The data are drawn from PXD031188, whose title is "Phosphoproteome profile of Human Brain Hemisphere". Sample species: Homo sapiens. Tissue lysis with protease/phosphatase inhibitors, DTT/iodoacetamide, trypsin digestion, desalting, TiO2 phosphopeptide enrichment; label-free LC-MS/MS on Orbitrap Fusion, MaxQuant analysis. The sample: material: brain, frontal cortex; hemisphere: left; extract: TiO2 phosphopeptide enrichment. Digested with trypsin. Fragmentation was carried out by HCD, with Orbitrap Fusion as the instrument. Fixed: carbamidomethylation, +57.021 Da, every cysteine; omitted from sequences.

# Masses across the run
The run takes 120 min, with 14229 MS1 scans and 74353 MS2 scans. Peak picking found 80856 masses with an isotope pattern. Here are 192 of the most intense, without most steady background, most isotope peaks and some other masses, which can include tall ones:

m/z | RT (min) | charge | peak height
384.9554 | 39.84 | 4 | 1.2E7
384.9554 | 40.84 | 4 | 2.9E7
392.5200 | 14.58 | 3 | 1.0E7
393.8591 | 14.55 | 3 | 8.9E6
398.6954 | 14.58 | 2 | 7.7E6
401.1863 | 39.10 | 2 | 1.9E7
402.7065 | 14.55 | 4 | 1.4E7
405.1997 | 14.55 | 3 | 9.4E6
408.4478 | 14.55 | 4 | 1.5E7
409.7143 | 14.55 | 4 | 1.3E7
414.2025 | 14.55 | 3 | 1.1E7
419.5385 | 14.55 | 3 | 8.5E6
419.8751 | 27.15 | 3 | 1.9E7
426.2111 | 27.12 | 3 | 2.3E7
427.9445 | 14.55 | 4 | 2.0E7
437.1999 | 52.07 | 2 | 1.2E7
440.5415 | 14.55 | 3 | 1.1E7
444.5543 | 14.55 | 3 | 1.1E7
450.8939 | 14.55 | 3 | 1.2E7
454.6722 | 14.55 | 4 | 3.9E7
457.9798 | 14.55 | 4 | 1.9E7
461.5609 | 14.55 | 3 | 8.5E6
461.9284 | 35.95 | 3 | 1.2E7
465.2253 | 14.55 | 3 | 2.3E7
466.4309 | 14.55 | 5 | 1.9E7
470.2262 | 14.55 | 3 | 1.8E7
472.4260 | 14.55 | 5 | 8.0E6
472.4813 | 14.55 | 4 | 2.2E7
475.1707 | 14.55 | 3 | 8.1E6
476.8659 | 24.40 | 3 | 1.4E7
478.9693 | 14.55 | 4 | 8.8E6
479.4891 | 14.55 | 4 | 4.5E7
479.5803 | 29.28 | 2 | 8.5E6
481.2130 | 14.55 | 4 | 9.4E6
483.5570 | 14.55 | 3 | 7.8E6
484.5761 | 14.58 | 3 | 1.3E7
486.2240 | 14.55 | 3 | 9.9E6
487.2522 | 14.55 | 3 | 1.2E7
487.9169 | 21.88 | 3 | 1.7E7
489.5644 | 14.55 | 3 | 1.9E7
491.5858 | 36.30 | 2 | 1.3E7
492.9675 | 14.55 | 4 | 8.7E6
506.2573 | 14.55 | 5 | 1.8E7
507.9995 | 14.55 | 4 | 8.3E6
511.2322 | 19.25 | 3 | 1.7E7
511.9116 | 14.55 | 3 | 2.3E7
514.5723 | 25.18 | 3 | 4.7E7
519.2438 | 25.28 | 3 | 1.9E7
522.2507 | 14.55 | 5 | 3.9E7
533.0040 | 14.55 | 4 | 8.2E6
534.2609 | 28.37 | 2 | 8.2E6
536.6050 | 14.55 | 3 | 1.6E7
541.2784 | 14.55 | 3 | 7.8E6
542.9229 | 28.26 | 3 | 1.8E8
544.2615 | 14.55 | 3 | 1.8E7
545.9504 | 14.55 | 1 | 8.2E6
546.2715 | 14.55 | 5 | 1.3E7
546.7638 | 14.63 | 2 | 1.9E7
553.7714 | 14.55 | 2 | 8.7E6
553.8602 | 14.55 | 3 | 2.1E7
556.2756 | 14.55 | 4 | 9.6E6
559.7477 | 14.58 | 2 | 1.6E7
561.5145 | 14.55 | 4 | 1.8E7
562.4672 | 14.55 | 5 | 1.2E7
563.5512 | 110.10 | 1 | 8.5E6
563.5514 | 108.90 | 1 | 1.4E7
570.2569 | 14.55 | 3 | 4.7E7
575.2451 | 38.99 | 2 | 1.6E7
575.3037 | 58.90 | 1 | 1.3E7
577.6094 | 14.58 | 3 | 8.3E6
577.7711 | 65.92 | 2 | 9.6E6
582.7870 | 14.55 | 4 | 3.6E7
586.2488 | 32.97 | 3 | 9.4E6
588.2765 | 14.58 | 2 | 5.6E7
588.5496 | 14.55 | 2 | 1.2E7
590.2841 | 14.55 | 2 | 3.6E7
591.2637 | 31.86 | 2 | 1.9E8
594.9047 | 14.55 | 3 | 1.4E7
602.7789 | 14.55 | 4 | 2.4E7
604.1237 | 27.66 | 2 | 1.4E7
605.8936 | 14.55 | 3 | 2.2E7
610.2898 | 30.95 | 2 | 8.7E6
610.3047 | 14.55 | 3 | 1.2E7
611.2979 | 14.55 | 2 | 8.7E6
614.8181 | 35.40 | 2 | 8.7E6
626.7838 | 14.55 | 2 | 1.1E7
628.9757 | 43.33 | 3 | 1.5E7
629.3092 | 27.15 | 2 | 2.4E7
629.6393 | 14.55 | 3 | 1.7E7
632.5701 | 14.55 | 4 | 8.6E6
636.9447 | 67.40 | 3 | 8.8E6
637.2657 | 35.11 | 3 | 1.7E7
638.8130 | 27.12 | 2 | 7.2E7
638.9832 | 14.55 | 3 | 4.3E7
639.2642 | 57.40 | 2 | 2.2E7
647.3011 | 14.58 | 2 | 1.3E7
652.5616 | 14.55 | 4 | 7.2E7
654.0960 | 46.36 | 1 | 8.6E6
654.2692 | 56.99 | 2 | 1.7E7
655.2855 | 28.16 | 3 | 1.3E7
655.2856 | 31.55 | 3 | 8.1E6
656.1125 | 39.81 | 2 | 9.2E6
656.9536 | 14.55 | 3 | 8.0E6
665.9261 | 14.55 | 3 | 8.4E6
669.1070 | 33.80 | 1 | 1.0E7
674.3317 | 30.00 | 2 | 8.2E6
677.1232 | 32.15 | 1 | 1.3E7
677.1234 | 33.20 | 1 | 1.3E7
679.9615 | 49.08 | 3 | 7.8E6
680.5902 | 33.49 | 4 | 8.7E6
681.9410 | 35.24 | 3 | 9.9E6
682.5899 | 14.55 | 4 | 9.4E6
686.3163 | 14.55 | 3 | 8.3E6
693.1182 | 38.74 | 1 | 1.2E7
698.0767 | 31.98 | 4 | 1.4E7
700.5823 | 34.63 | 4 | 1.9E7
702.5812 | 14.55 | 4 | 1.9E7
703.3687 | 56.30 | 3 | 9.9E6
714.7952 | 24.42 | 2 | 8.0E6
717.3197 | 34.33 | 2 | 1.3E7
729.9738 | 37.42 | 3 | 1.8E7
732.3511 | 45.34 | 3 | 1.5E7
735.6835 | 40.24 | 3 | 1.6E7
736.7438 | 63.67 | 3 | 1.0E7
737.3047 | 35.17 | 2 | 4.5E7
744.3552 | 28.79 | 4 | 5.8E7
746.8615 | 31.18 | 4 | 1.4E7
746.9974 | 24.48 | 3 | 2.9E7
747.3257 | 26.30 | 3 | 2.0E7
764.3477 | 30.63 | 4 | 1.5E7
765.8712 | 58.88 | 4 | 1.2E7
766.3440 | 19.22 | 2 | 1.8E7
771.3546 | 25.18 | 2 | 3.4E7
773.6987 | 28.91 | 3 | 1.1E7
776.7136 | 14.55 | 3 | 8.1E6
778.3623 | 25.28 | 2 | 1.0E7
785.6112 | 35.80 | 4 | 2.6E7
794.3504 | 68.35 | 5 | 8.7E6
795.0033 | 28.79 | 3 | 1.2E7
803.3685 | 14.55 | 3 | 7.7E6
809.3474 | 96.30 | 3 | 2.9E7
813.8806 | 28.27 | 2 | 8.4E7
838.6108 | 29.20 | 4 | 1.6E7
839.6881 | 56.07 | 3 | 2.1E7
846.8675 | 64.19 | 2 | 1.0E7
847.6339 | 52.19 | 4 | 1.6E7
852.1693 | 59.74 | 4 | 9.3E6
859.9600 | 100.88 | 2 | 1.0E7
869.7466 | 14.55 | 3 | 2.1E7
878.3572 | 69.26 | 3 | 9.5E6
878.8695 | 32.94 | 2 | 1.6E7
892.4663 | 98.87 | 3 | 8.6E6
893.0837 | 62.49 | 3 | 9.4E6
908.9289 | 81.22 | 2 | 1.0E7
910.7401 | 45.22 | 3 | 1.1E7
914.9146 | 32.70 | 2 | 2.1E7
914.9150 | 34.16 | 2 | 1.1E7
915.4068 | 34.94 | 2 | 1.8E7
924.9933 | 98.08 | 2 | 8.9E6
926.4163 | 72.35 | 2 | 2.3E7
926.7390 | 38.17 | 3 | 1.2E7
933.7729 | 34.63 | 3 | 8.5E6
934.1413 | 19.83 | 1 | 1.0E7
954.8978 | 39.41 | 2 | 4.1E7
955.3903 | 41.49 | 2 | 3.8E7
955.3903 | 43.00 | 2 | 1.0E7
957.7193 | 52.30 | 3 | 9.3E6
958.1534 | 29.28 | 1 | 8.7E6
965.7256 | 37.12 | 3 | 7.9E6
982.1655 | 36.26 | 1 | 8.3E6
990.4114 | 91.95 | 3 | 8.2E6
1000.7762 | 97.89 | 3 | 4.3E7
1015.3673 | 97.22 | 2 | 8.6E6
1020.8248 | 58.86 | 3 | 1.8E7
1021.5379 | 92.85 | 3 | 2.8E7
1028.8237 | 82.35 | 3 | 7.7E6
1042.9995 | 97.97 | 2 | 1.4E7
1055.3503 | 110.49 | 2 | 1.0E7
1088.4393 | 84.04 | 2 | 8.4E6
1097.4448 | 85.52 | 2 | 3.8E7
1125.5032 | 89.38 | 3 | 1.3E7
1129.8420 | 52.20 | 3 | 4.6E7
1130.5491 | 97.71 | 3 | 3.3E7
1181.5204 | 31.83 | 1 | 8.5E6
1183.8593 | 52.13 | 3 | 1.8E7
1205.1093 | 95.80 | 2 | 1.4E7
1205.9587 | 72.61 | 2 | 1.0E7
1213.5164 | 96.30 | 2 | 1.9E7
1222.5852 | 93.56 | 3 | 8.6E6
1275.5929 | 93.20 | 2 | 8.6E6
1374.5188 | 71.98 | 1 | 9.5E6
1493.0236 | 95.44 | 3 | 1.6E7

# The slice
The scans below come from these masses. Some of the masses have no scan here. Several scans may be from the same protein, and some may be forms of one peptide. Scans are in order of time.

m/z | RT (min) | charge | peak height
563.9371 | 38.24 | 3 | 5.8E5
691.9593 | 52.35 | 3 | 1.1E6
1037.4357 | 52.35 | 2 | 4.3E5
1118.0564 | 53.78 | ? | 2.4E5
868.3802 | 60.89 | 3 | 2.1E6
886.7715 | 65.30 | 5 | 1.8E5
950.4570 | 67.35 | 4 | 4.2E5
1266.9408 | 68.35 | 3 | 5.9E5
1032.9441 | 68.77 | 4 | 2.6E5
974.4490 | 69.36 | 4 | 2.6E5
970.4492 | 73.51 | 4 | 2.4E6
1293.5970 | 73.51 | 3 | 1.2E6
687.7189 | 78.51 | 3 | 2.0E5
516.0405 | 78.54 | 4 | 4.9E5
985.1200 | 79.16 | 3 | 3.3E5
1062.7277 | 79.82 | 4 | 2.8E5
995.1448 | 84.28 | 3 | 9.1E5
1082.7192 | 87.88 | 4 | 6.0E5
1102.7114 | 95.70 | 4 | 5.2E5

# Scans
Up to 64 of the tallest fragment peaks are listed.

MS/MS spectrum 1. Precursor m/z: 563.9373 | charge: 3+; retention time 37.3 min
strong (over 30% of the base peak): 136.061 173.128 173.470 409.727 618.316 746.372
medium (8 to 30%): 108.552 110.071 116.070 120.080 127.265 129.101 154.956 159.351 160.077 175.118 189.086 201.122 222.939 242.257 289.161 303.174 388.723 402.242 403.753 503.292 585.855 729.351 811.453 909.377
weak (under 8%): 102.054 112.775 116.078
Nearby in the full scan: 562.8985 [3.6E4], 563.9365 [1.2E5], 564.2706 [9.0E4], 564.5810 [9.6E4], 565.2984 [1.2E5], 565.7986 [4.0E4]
Peak assignments: 175.118 y1 +R | 303.174 y2 +Q | 402.242 y3 +V | 503.292 y4 +T | 618.316 y5 +D | 746.372 y6 +Q | 201.122 b2 +TV | 729.351 y6-NH3 | 173.128 a2 | 110.071 Imm-H
Likeliest peptide: TVGHSVVS[+79.9663]PQDTVQR
Assignment confidence: medium
Runners-up: TVGHS[+79.9663]VVSPQDTVQR (very low)
The fragments leave the site open.

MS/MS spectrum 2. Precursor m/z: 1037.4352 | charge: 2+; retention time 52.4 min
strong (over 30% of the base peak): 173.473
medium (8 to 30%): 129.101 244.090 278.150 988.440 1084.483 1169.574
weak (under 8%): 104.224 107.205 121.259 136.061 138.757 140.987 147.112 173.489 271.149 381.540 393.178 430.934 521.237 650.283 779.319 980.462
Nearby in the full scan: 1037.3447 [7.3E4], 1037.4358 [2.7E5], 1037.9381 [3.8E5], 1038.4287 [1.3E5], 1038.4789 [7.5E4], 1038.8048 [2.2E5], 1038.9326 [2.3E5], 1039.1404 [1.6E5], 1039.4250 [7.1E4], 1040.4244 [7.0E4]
Peak assignments: 147.112 y1 +K | 278.150 y2 +M | 521.237 y4 +NE | 650.283 y5 +E | 779.319 y6 +E | 271.149 b2 +NR | 129.101 y1-H2O | 1084.483 b10-H3PO4 | 988.440 precursor-H3PO4++
Likeliest peptide: NRDVEMGNS[+79.9663]VIEENEMK
Assignment confidence: fairly high
Runners-up: none in contention

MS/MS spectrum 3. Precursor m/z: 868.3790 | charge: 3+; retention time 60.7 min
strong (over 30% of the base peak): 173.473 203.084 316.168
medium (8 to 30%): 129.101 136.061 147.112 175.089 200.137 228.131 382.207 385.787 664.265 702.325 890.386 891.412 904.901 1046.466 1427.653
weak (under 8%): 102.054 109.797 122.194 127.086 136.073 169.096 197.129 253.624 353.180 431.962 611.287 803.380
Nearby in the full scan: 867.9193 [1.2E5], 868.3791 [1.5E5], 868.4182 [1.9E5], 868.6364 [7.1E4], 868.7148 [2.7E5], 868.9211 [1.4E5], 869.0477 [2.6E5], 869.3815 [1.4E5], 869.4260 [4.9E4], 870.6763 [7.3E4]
Peak assignments: 147.112 y1 +K | 702.325 y6 | 803.380 y7 +T | 664.265 y11++ | 203.084 b2 +AM | 316.168 b3 +I | 129.101 y1-H2O | 1427.653 y13-H3PO4 | 175.089 a2 | 102.054 Imm-E
Likeliest peptide: AMIVPSS[+79.9663]PSKTPEEVS[+79.9663]TPAEEEK
Assignment confidence: very low
Runners-up: AMIVPSS[+79.9663]PSKT[+79.9663]PEEVSTPAEEEK (very low); AMIVPSS[+79.9663]PSKTPEEVST[+79.9663]PAEEEK (very low); AMIVPS[+79.9663]SPSKTPEEVS[+79.9663]TPAEEEK (very low)
The fragments leave the site open.

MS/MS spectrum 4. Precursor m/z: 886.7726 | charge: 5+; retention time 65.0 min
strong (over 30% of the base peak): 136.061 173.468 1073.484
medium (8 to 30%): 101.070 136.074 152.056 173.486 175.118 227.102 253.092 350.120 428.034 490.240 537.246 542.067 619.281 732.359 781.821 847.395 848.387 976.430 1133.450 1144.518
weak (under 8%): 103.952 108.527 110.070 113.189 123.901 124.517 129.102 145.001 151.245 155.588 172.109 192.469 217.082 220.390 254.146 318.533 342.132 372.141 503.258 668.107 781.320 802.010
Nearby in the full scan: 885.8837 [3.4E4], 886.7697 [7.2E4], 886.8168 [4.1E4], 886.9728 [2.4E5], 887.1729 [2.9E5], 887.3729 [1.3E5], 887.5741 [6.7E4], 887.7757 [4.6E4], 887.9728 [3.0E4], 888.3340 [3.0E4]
Peak assignments: 175.118 y1 +R | 490.240 y3 +WE | 619.281 y4 +E | 732.359 y5 +L | 847.395 y6 +D | 976.430 y7 +E | 1073.484 y8 +P | 537.246 y8++ | 1144.518 y9 +A | 253.092 b2 +DH | 372.141 b8+++ | 781.320 b13-H3PO4++ | 1133.450 b19-H3PO4++ | 101.070 Imm-Q | 110.070 Imm-H | 136.074 Imm-Y | 781.821 b13-H3PO4++ isotope
Likeliest peptide: DHHS[+79.9663]THYRASEEEPEYGEEIKGY[+79.9663]PGVQAPEDLEWER
Assignment confidence: very low
Runners-up: DHHSTHYRAS[+79.9663]EEEPEYGEEIKGY[+79.9663]PGVQAPEDLEWER (very low); DHHST[+79.9663]HYRASEEEPEYGEEIKGY[+79.9663]PGVQAPEDLEWER (very low); DHHS[+79.9663]THYRASEEEPEY[+79.9663]GEEIKGYPGVQAPEDLEWER (very low)
The fragments leave the site open.

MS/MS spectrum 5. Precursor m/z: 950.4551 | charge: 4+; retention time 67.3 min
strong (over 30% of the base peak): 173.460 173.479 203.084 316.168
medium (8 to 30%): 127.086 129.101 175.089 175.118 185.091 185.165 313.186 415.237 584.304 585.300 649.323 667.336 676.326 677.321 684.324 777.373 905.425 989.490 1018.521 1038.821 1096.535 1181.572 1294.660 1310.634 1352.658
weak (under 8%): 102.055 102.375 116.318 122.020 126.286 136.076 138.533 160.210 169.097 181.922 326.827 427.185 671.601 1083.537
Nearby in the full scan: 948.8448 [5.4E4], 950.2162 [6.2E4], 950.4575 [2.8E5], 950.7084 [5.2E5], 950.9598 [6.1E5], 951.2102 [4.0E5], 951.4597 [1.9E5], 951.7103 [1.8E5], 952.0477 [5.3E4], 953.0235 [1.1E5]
Peak assignments: 175.118 y1 +R | 676.326 y6 | 777.373 y7 +T | 905.425 y8 +Q | 1018.521 y9 +L | 1181.572 y10 +Y | 1294.660 y11 +L | 989.490 y17++ | 1083.537 y19++ +ST | 1310.634 y23++ | 203.084 b2 +AM | 316.168 b3 +I | 415.237 b4 +V | 1352.658 y24-NH3++ | 175.089 a2 | 169.097 int PA | 185.091 int PS | 313.186 int PSK | 427.185 int PAEE | 684.324 int PAEEEK | 102.055 Imm-E | 136.076 Imm-Y
Likeliest peptide: AMIVPSS[+79.9663]PSKTPEEVSTPAEEEKLYLQTPTSSER
Assignment confidence: low
Runners-up: AMIVPSSPSKT[+79.9663]PEEVSTPAEEEKLYLQTPTSSER (very low); AMIVPS[+79.9663]SPSKTPEEVSTPAEEEKLYLQTPTSSER (very low); AMIVPSSPS[+79.9663]KTPEEVSTPAEEEKLYLQTPTSSER (very low)
The fragments leave the site open.

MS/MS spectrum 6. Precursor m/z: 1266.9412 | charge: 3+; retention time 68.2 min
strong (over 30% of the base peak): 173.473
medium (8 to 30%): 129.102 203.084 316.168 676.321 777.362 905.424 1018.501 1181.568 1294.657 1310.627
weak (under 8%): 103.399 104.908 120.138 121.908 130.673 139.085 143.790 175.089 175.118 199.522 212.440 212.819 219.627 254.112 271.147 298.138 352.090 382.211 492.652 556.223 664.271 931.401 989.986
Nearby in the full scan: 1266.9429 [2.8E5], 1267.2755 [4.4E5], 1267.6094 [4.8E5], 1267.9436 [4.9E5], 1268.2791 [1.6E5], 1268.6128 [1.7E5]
Peak assignments: 175.118 y1 +R | 676.321 y6 | 777.362 y7 +T | 905.424 y8 +Q | 1018.501 y9 +L | 1181.568 y10 +Y | 1294.657 y11 +L | 1310.627 y23++ | 203.084 b2 +AM | 316.168 b3 +I | 175.089 a2 | 298.138 int PAE | 352.090 int PSS[+79.9663] | 556.223 int PAEEE
Likeliest peptide: AMIVPSS[+79.9663]PSKTPEEVSTPAEEEKLYLQTPTSSER
Assignment confidence: low
Runners-up: AMIVPSSPSKT[+79.9663]PEEVSTPAEEEKLYLQTPTSSER (very low); AMIVPS[+79.9663]SPSKTPEEVSTPAEEEKLYLQTPTSSER (very low); AMIVPSSPS[+79.9663]KTPEEVSTPAEEEKLYLQTPTSSER (very low)
The fragments leave the site open.

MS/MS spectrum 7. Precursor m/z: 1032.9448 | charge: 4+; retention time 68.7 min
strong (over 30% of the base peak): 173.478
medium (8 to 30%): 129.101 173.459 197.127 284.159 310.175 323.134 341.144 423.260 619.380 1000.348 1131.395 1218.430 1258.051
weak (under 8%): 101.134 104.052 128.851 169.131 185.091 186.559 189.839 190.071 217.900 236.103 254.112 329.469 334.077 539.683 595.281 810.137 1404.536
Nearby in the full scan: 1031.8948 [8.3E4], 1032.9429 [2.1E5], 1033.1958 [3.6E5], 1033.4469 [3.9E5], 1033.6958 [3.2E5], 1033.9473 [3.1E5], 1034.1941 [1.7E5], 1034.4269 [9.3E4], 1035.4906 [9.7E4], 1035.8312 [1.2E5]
Peak assignments: 310.175 y2 +YK | 423.260 y3 +I | 619.380 y5 +PV | 1000.348 b9 | 1131.395 b10 +M | 1218.430 b11 +S | 129.101 y1-H2O | 284.159 int PVS | 104.052 Imm-M
Likeliest peptide: ICDGHGCEAMSPSSSAAPVSSGLQS[+79.9663]PTGDDVDEQPVIYK
Assignment confidence: very low
Runners-up: ICDGHGCEAMSPSSS[+79.9663]AAPVSSGLQSPTGDDVDEQPVIYK (very low); ICDGHGCEAMSPSS[+79.9663]SAAPVSSGLQSPTGDDVDEQPVIYK (very low); ICDGHGCEAMSPSSSAAPVS[+79.9663]SGLQSPTGDDVDEQPVIYK (very low)
The fragments leave the site open.

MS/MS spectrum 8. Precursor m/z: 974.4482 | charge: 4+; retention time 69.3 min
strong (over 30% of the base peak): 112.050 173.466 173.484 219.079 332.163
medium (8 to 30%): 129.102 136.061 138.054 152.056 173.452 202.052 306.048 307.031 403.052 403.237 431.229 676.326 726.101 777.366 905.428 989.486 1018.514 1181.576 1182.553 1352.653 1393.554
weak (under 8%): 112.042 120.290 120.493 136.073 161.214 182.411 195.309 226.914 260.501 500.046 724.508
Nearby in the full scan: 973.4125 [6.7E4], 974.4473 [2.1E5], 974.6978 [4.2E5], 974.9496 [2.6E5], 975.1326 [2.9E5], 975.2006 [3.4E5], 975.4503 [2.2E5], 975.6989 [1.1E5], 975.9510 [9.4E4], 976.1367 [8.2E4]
Peak assignments: 676.326 y6 | 777.366 y7 +T | 905.428 y8 +Q | 1018.514 y9 +L | 1181.576 y10 +Y | 989.486 y17++ | 219.079 b2 +AM[+15.9949] | 332.163 b3 +I | 431.229 b4 +V | 403.237 a4 | 136.073 Imm-Y
Likeliest peptide: AM[+15.9949]IVPSS[+79.9663]PSKTPEEVST[+79.9663]PAEEEKLYLQTPTSSER
Assignment confidence: very low
Runners-up: AM[+15.9949]IVPSS[+79.9663]PSKT[+79.9663]PEEVSTPAEEEKLYLQTPTSSER (very low); AM[+15.9949]IVPSS[+79.9663]PSKTPEEVS[+79.9663]TPAEEEKLYLQTPTSSER (very low); AM[+15.9949]IVPS[+79.9663]S[+79.9663]PSKTPEEVSTPAEEEKLYLQTPTSSER (very low)
The fragments leave the site open.

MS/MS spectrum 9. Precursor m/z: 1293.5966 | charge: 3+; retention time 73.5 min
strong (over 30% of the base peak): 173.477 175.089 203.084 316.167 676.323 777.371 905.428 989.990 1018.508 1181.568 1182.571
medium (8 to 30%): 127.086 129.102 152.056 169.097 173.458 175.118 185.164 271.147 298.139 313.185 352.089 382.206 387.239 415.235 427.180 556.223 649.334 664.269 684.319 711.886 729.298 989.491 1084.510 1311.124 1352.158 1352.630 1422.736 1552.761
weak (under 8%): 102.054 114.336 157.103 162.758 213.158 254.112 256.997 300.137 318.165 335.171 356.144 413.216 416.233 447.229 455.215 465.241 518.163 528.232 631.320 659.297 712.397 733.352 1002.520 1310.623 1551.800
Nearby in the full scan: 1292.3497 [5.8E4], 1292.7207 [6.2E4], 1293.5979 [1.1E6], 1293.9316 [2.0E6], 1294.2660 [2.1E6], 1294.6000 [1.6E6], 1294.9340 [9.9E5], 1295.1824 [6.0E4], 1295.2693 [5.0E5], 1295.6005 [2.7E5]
Peak assignments: 175.118 y1 +R | 676.323 y6 | 777.371 y7 +T | 905.428 y8 +Q | 1018.508 y9 +L | 1181.568 y10 +Y | 1422.736 y12 +KL | 711.886 y12++ | 1551.800 y13 +E | 989.491 y17++ | 1310.623 y23++ | 203.084 b2 +AM | 316.167 b3 +I | 415.235 b4 +V | 659.297 y6-NH3 | 1352.158 y24-H3PO4++ | 175.089 a2 | 387.239 a4 | 169.097 int PA | 185.164 int IV-CO | 213.158 int IV | 298.139 int PAE | 313.185 int PSK | 352.089 int PSS[+79.9663] | 356.144 int PEE | 427.180 int PAEE | 455.215 int PEEV | 556.223 int PAEEE | 664.269 int PSS[+79.9663]PSK | 684.319 int PAEEEK | 102.054 Imm-E | 989.990 y17++ isotope | 1182.571 y10 isotope | 1311.124 y23++ isotope
Likeliest peptide: AMIVPSS[+79.9663]PSKT[+79.9663]PEEVSTPAEEEKLYLQTPTSSER
Assignment confidence: low
Runners-up: AMIVPS[+79.9663]SPSKT[+79.9663]PEEVSTPAEEEKLYLQTPTSSER (very low); AMIVPSSPS[+79.9663]KT[+79.9663]PEEVSTPAEEEKLYLQTPTSSER (very low)
The fragments leave the site open.

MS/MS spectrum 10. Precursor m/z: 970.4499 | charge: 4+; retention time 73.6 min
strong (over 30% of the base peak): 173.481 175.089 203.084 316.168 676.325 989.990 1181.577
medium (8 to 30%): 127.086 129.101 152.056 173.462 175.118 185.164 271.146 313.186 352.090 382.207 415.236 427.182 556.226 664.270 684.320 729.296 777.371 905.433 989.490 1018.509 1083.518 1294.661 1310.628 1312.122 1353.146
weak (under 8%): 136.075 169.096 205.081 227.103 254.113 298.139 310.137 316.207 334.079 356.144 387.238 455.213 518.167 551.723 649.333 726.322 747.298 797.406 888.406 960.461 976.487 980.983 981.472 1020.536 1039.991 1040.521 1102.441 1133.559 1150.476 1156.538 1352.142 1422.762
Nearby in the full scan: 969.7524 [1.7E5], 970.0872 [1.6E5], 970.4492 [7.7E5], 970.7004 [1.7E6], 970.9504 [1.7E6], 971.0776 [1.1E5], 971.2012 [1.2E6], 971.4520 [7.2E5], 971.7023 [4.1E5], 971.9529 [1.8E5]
Peak assignments: 175.118 y1 +R | 676.325 y6 | 777.371 y7 +T | 905.433 y8 +Q | 1018.509 y9 +L | 1181.577 y10 +Y | 1294.661 y11 +L | 1422.762 y12 +K | 989.490 y17++ | 1083.518 y19++ +ST | 1310.628 y23++ | 203.084 b2 +AM | 316.168 b3 +I | 415.236 b4 +V | 888.406 y8-NH3 | 980.983 y17-NH3++ | 1352.142 y24-H3PO4++ | 175.089 a2 | 169.096 int PA | 227.103 int PE | 298.139 int PAE | 313.186 int PSK | 334.079 int PSS[+79.9663]-H2O | 352.090 int PSS[+79.9663] | 356.144 int PEE | 427.182 int PAEE | 455.213 int PEEV | 556.226 int PAEEE | 664.270 int PSS[+79.9663]PSK | 684.320 int PAEEEK | 136.075 Imm-Y | 989.990 y17++ isotope
Likeliest peptide: AMIVPSS[+79.9663]PSKT[+79.9663]PEEVSTPAEEEKLYLQTPTSSER
Assignment confidence: low
Runners-up: AMIVPS[+79.9663]SPSKT[+79.9663]PEEVSTPAEEEKLYLQTPTSSER (very low); AMIVPS[+79.9663]S[+79.9663]PSKTPEEVSTPAEEEKLYLQTPTSSER (very low); AMIVPSS[+79.9663]PS[+79.9663]KTPEEVSTPAEEEKLYLQTPTSSER (very low)
The fragments leave the site open.

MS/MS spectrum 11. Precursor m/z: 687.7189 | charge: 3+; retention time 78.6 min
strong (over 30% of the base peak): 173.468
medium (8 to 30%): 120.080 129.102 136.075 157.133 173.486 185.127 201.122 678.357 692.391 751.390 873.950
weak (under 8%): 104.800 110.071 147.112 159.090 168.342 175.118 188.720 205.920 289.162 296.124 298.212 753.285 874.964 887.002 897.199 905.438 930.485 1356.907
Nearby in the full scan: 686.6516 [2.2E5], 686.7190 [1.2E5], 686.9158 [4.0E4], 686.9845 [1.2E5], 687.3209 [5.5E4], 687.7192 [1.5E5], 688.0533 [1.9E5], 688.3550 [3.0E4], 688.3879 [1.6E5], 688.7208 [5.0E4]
Peak assignments: 175.118 y1 +R | 289.162 y2 +N | 678.357 y5 +LFE | 185.127 b2 +AL | 298.212 b3 +L | 692.391 b12++ | 887.002 b15++ +LFE | 873.950 y14-NH3++ | 930.485 y15-NH3++ | 157.133 a2 | 120.080 Imm-F
Likeliest peptide: ALLFVPRRAPFDLFENR
Assignment confidence: fairly high
Runners-up: none in contention

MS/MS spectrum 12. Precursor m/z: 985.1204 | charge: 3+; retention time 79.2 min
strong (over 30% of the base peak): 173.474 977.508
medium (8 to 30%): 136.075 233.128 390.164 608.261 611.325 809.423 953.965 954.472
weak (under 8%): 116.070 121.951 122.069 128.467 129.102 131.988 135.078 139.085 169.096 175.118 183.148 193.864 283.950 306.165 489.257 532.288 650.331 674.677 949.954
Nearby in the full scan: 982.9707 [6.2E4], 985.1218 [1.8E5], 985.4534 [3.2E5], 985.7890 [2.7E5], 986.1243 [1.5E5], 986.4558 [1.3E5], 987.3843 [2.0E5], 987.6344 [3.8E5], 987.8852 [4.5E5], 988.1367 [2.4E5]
Peak assignments: 175.118 y1 +R | 611.325 y7 | 306.165 y7++ | 809.423 y9 +PT | 977.508 y11 +PA | 489.257 y11++ | 650.331 y15++ | 953.965 y22-H3PO4++ | 390.164 int PYE | 136.075 Imm-Y | 954.472 y22-H3PO4++ isotope
Likeliest peptide: EGYPLPYEPPATDGS[+79.9663]PGPAPAPTPGPGAGR
Assignment confidence: low
Runners-up: EGYPLPYEPPAT[+79.9663]DGSPGPAPAPTPGPGAGR (very low)
The fragments leave the site open.

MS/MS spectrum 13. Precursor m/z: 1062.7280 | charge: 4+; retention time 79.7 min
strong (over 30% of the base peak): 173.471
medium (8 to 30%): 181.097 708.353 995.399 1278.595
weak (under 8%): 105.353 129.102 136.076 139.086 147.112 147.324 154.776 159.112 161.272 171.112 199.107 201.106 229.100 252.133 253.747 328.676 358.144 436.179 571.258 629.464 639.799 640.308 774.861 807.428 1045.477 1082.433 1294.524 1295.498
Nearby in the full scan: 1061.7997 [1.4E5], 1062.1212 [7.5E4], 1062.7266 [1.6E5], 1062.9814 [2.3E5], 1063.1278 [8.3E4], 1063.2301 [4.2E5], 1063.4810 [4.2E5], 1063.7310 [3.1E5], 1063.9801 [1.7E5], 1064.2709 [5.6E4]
Peak assignments: 147.112 y1 +K | 708.353 y6 | 807.428 y7 +V | 1278.595 y11 | 639.799 y11++ | 995.399 b9 | 1082.433 b10 +S | 129.102 y1-H2O | 159.112 a2 | 358.144 int PME | 136.076 Imm-Y
Likeliest peptide: SVYSDRGDDSPDSS[+79.9663]PEEQKSVIEIPTAPMENVPFTESK
Assignment confidence: very low
Runners-up: SVYSDRGDDSPDSSPEEQKS[+79.9663]VIEIPTAPMENVPFTESK (very low); SVYSDRGDDSPDS[+79.9663]SPEEQKSVIEIPTAPMENVPFTESK (very low)
The fragments leave the site open.

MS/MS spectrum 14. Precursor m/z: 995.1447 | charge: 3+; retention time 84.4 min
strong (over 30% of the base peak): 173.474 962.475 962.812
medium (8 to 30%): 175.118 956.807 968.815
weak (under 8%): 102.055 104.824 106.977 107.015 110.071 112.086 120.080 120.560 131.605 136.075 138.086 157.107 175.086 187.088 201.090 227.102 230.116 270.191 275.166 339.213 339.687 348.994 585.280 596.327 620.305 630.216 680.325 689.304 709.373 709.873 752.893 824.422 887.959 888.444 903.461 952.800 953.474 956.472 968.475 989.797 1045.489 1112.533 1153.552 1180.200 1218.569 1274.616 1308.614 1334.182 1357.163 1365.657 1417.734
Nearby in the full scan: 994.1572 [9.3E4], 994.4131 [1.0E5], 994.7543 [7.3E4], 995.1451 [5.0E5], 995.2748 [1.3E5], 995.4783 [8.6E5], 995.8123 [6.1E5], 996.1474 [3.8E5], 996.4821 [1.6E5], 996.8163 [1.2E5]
Peak assignments: 175.118 y1 +R | 275.166 y4++ +AFR | 339.687 y5++ +E | 596.327 y10++ | 1417.734 y12 +PE | 709.373 y12++ | 752.893 y13++ +S | 887.959 y17++ | 270.191 b2 +RL | 157.107 y1-H2O | 903.461 y7-NH3 | 1308.614 y26-H3PO4++ | 339.213 b3-H3PO4 | 620.305 b13-H3PO4++ | 962.475 precursor-H3PO4+++ | 102.055 Imm-E | 112.086 Imm-R-NH3 | 120.080 Imm-F | 709.873 y12++ isotope | 962.812 precursor-H3PO4+++ isotope
Likeliest peptide: RLS[+79.9663]LESEGAGEGAAASPELSALEEAFRR
Assignment confidence: medium
Runners-up: RLSLES[+79.9663]EGAGEGAAASPELSALEEAFRR (very low)
The fragments leave the site open.

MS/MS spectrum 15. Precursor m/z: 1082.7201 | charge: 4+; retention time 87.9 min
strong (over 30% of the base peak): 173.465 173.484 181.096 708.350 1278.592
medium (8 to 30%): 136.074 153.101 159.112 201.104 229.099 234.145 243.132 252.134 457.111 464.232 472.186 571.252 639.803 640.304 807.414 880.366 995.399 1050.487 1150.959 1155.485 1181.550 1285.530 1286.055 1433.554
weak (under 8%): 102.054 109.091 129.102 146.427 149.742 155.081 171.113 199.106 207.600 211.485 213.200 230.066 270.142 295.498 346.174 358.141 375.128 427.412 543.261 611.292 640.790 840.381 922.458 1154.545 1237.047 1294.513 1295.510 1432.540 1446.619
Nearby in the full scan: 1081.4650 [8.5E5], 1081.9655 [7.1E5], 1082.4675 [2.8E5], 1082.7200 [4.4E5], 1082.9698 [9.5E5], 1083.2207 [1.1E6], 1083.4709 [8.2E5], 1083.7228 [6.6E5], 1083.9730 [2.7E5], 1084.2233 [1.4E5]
Peak assignments: 234.145 y2 +SK | 464.232 y4 +TE | 611.292 y5 +F | 708.350 y6 +P | 807.414 y7 +V | 1050.487 y9 +EN | 1181.550 y10 +M | 1278.592 y11 +P | 639.803 y11++ | 880.366 b8 | 995.399 b9 +D | 129.102 y1-H2O | 346.174 y6-NH3++ | 1285.530 b23-H3PO4++ | 159.112 a2 | 252.134 int PTA-H2O | 270.142 int PTA | 358.141 int PME | 375.128 int MEN | 472.186 int PMEN | 571.252 int PMENV | 102.054 Imm-E | 136.074 Imm-Y | 640.304 y11++ isotope
Likeliest peptide: SVYSDRGDDS[+79.9663]PDSS[+79.9663]PEEQKSVIEIPTAPMENVPFTESK
Assignment confidence: very low
Runners-up: SVYSDRGDDSPDSS[+79.9663]PEEQKS[+79.9663]VIEIPTAPMENVPFTESK (very low); SVYSDRGDDSPDS[+79.9663]S[+79.9663]PEEQKSVIEIPTAPMENVPFTESK (very low); SVYSDRGDDS[+79.9663]PDSSPEEQKS[+79.9663]VIEIPTAPMENVPFTESK (very low)
The fragments leave the site open.

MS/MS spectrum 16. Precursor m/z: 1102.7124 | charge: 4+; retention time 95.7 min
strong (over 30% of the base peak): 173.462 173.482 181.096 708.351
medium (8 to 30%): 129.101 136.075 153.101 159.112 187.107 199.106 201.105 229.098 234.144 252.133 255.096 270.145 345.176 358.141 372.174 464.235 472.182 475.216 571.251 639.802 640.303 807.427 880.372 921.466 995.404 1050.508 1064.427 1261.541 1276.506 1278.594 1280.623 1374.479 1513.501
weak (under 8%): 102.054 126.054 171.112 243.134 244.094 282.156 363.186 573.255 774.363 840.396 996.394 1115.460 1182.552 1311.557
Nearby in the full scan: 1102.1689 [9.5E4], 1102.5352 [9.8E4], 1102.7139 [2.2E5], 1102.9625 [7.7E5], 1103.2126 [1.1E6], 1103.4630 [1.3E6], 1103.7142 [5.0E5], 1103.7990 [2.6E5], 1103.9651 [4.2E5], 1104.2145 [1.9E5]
Peak assignments: 234.144 y2 +SK | 363.186 y3 +E | 464.235 y4 +T | 708.351 y6 +PF | 807.427 y7 +V | 921.466 y8 +N | 1050.508 y9 +E | 1278.594 y11 +PM | 639.802 y11++ | 774.363 y14++ +PTA | 187.107 b2 +SV | 880.372 b8 | 995.404 b9 +D | 1374.479 b12 +S[+79.9663]PD | 129.101 y1-H2O | 345.176 y3-H2O | 1064.427 b10-H3PO4 | 1276.506 b12-H3PO4 | 159.112 a2 | 171.112 int PT-CO | 181.096 int PT-H2O | 199.106 int PT | 201.105 int PM-CO | 229.098 int PM | 243.134 int IE | 244.094 int EN | 252.133 int PTA-H2O | 270.145 int PTA | 358.141 int PME | 472.182 int PMEN | 475.216 int PFTE | 571.251 int PMENV | 102.054 Imm-E | 136.075 Imm-Y | 640.303 y11++ isotope
Likeliest peptide: SVYSDRGDDS[+79.9663]PDSS[+79.9663]PEEQKS[+79.9663]VIEIPTAPMENVPFTESK
Assignment confidence: low
Runners-up: SVYSDRGDDS[+79.9663]PDS[+79.9663]S[+79.9663]PEEQKSVIEIPTAPMENVPFTESK (very low); SVYSDRGDDS[+79.9663]PDS[+79.9663]SPEEQKS[+79.9663]VIEIPTAPMENVPFTESK (very low); SVYSDRGDDS[+79.9663]PDSS[+79.9663]PEEQKSVIEIPT[+79.9663]APMENVPFTESK (very low)
The fragments leave the site open.

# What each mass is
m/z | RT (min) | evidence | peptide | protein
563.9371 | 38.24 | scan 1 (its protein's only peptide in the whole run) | TVGHSVVS[+79.9663]PQDTVQR (site uncertain) | PMM1 (rests on one peptide)
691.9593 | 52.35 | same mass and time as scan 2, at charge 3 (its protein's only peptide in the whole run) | NRDVEMGNS[+79.9663]VIEENEMK | SLC1A3 (rests on one peptide)
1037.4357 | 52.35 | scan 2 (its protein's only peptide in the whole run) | NRDVEMGNS[+79.9663]VIEENEMK | SLC1A3 (rests on one peptide)
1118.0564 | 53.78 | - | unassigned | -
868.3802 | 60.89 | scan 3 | AMIVPSS[+79.9663]PSKTPEEVS[+79.9663]TPAEEEK (only a guess) | ANK2, if the peptide is right
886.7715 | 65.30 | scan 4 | DHHS[+79.9663]THYRASEEEPEYGEEIKGY[+79.9663]PGVQAPEDLEWER (only a guess) | CHGB, if the peptide is right
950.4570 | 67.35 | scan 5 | AMIVPSS[+79.9663]PSKTPEEVSTPAEEEKLYLQTPTSSER (site uncertain) | ANK2
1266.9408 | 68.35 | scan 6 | AMIVPSS[+79.9663]PSKTPEEVSTPAEEEKLYLQTPTSSER (site uncertain) | ANK2
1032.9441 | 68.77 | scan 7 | ICDGHGCEAMSPSSSAAPVSSGLQS[+79.9663]PTGDDVDEQPVIYK (only a guess) | ANK2, if the peptide is right
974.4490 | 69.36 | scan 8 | AM[+15.9949]IVPSS[+79.9663]PSKTPEEVST[+79.9663]PAEEEKLYLQTPTSSER (only a guess) | ANK2, if the peptide is right
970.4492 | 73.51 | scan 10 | AMIVPSS[+79.9663]PSKT[+79.9663]PEEVSTPAEEEKLYLQTPTSSER (only a guess) | ANK2, if the peptide is right
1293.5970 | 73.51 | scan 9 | AMIVPSS[+79.9663]PSKT[+79.9663]PEEVSTPAEEEKLYLQTPTSSER (only a guess) | ANK2, if the peptide is right
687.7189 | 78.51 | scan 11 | ALLFVPRRAPFDLFENR | HSP90AA1
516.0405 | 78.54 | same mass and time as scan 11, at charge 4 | ALLFVPRRAPFDLFENR | HSP90AA1
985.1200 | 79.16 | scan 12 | EGYPLPYEPPATDGS[+79.9663]PGPAPAPTPGPGAGR (only a guess) | DLGAP3, if the peptide is right
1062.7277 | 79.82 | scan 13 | SVYSDRGDDSPDSS[+79.9663]PEEQKSVIEIPTAPMENVPFTESK (only a guess) | ANK2, if the peptide is right
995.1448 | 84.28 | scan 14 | RLS[+79.9663]LESEGAGEGAAASPELSALEEAFRR (site uncertain) | TPPP
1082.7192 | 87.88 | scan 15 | SVYSDRGDDS[+79.9663]PDSS[+79.9663]PEEQKSVIEIPTAPMENVPFTESK (only a guess) | ANK2, if the peptide is right
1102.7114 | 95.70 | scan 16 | SVYSDRGDDS[+79.9663]PDSS[+79.9663]PEEQKS[+79.9663]VIEIPTAPMENVPFTESK (site uncertain) | ANK2

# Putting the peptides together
- Scans 5, 6 and 16: 2 peptides of Ankyrin-2 (ANK2, Q01484). These scans cover residues 3264-3301 and 3787-3820 of its 3957 residues. Scans 3, 7, 8, 9, 10, 13 and 15 may belong here too.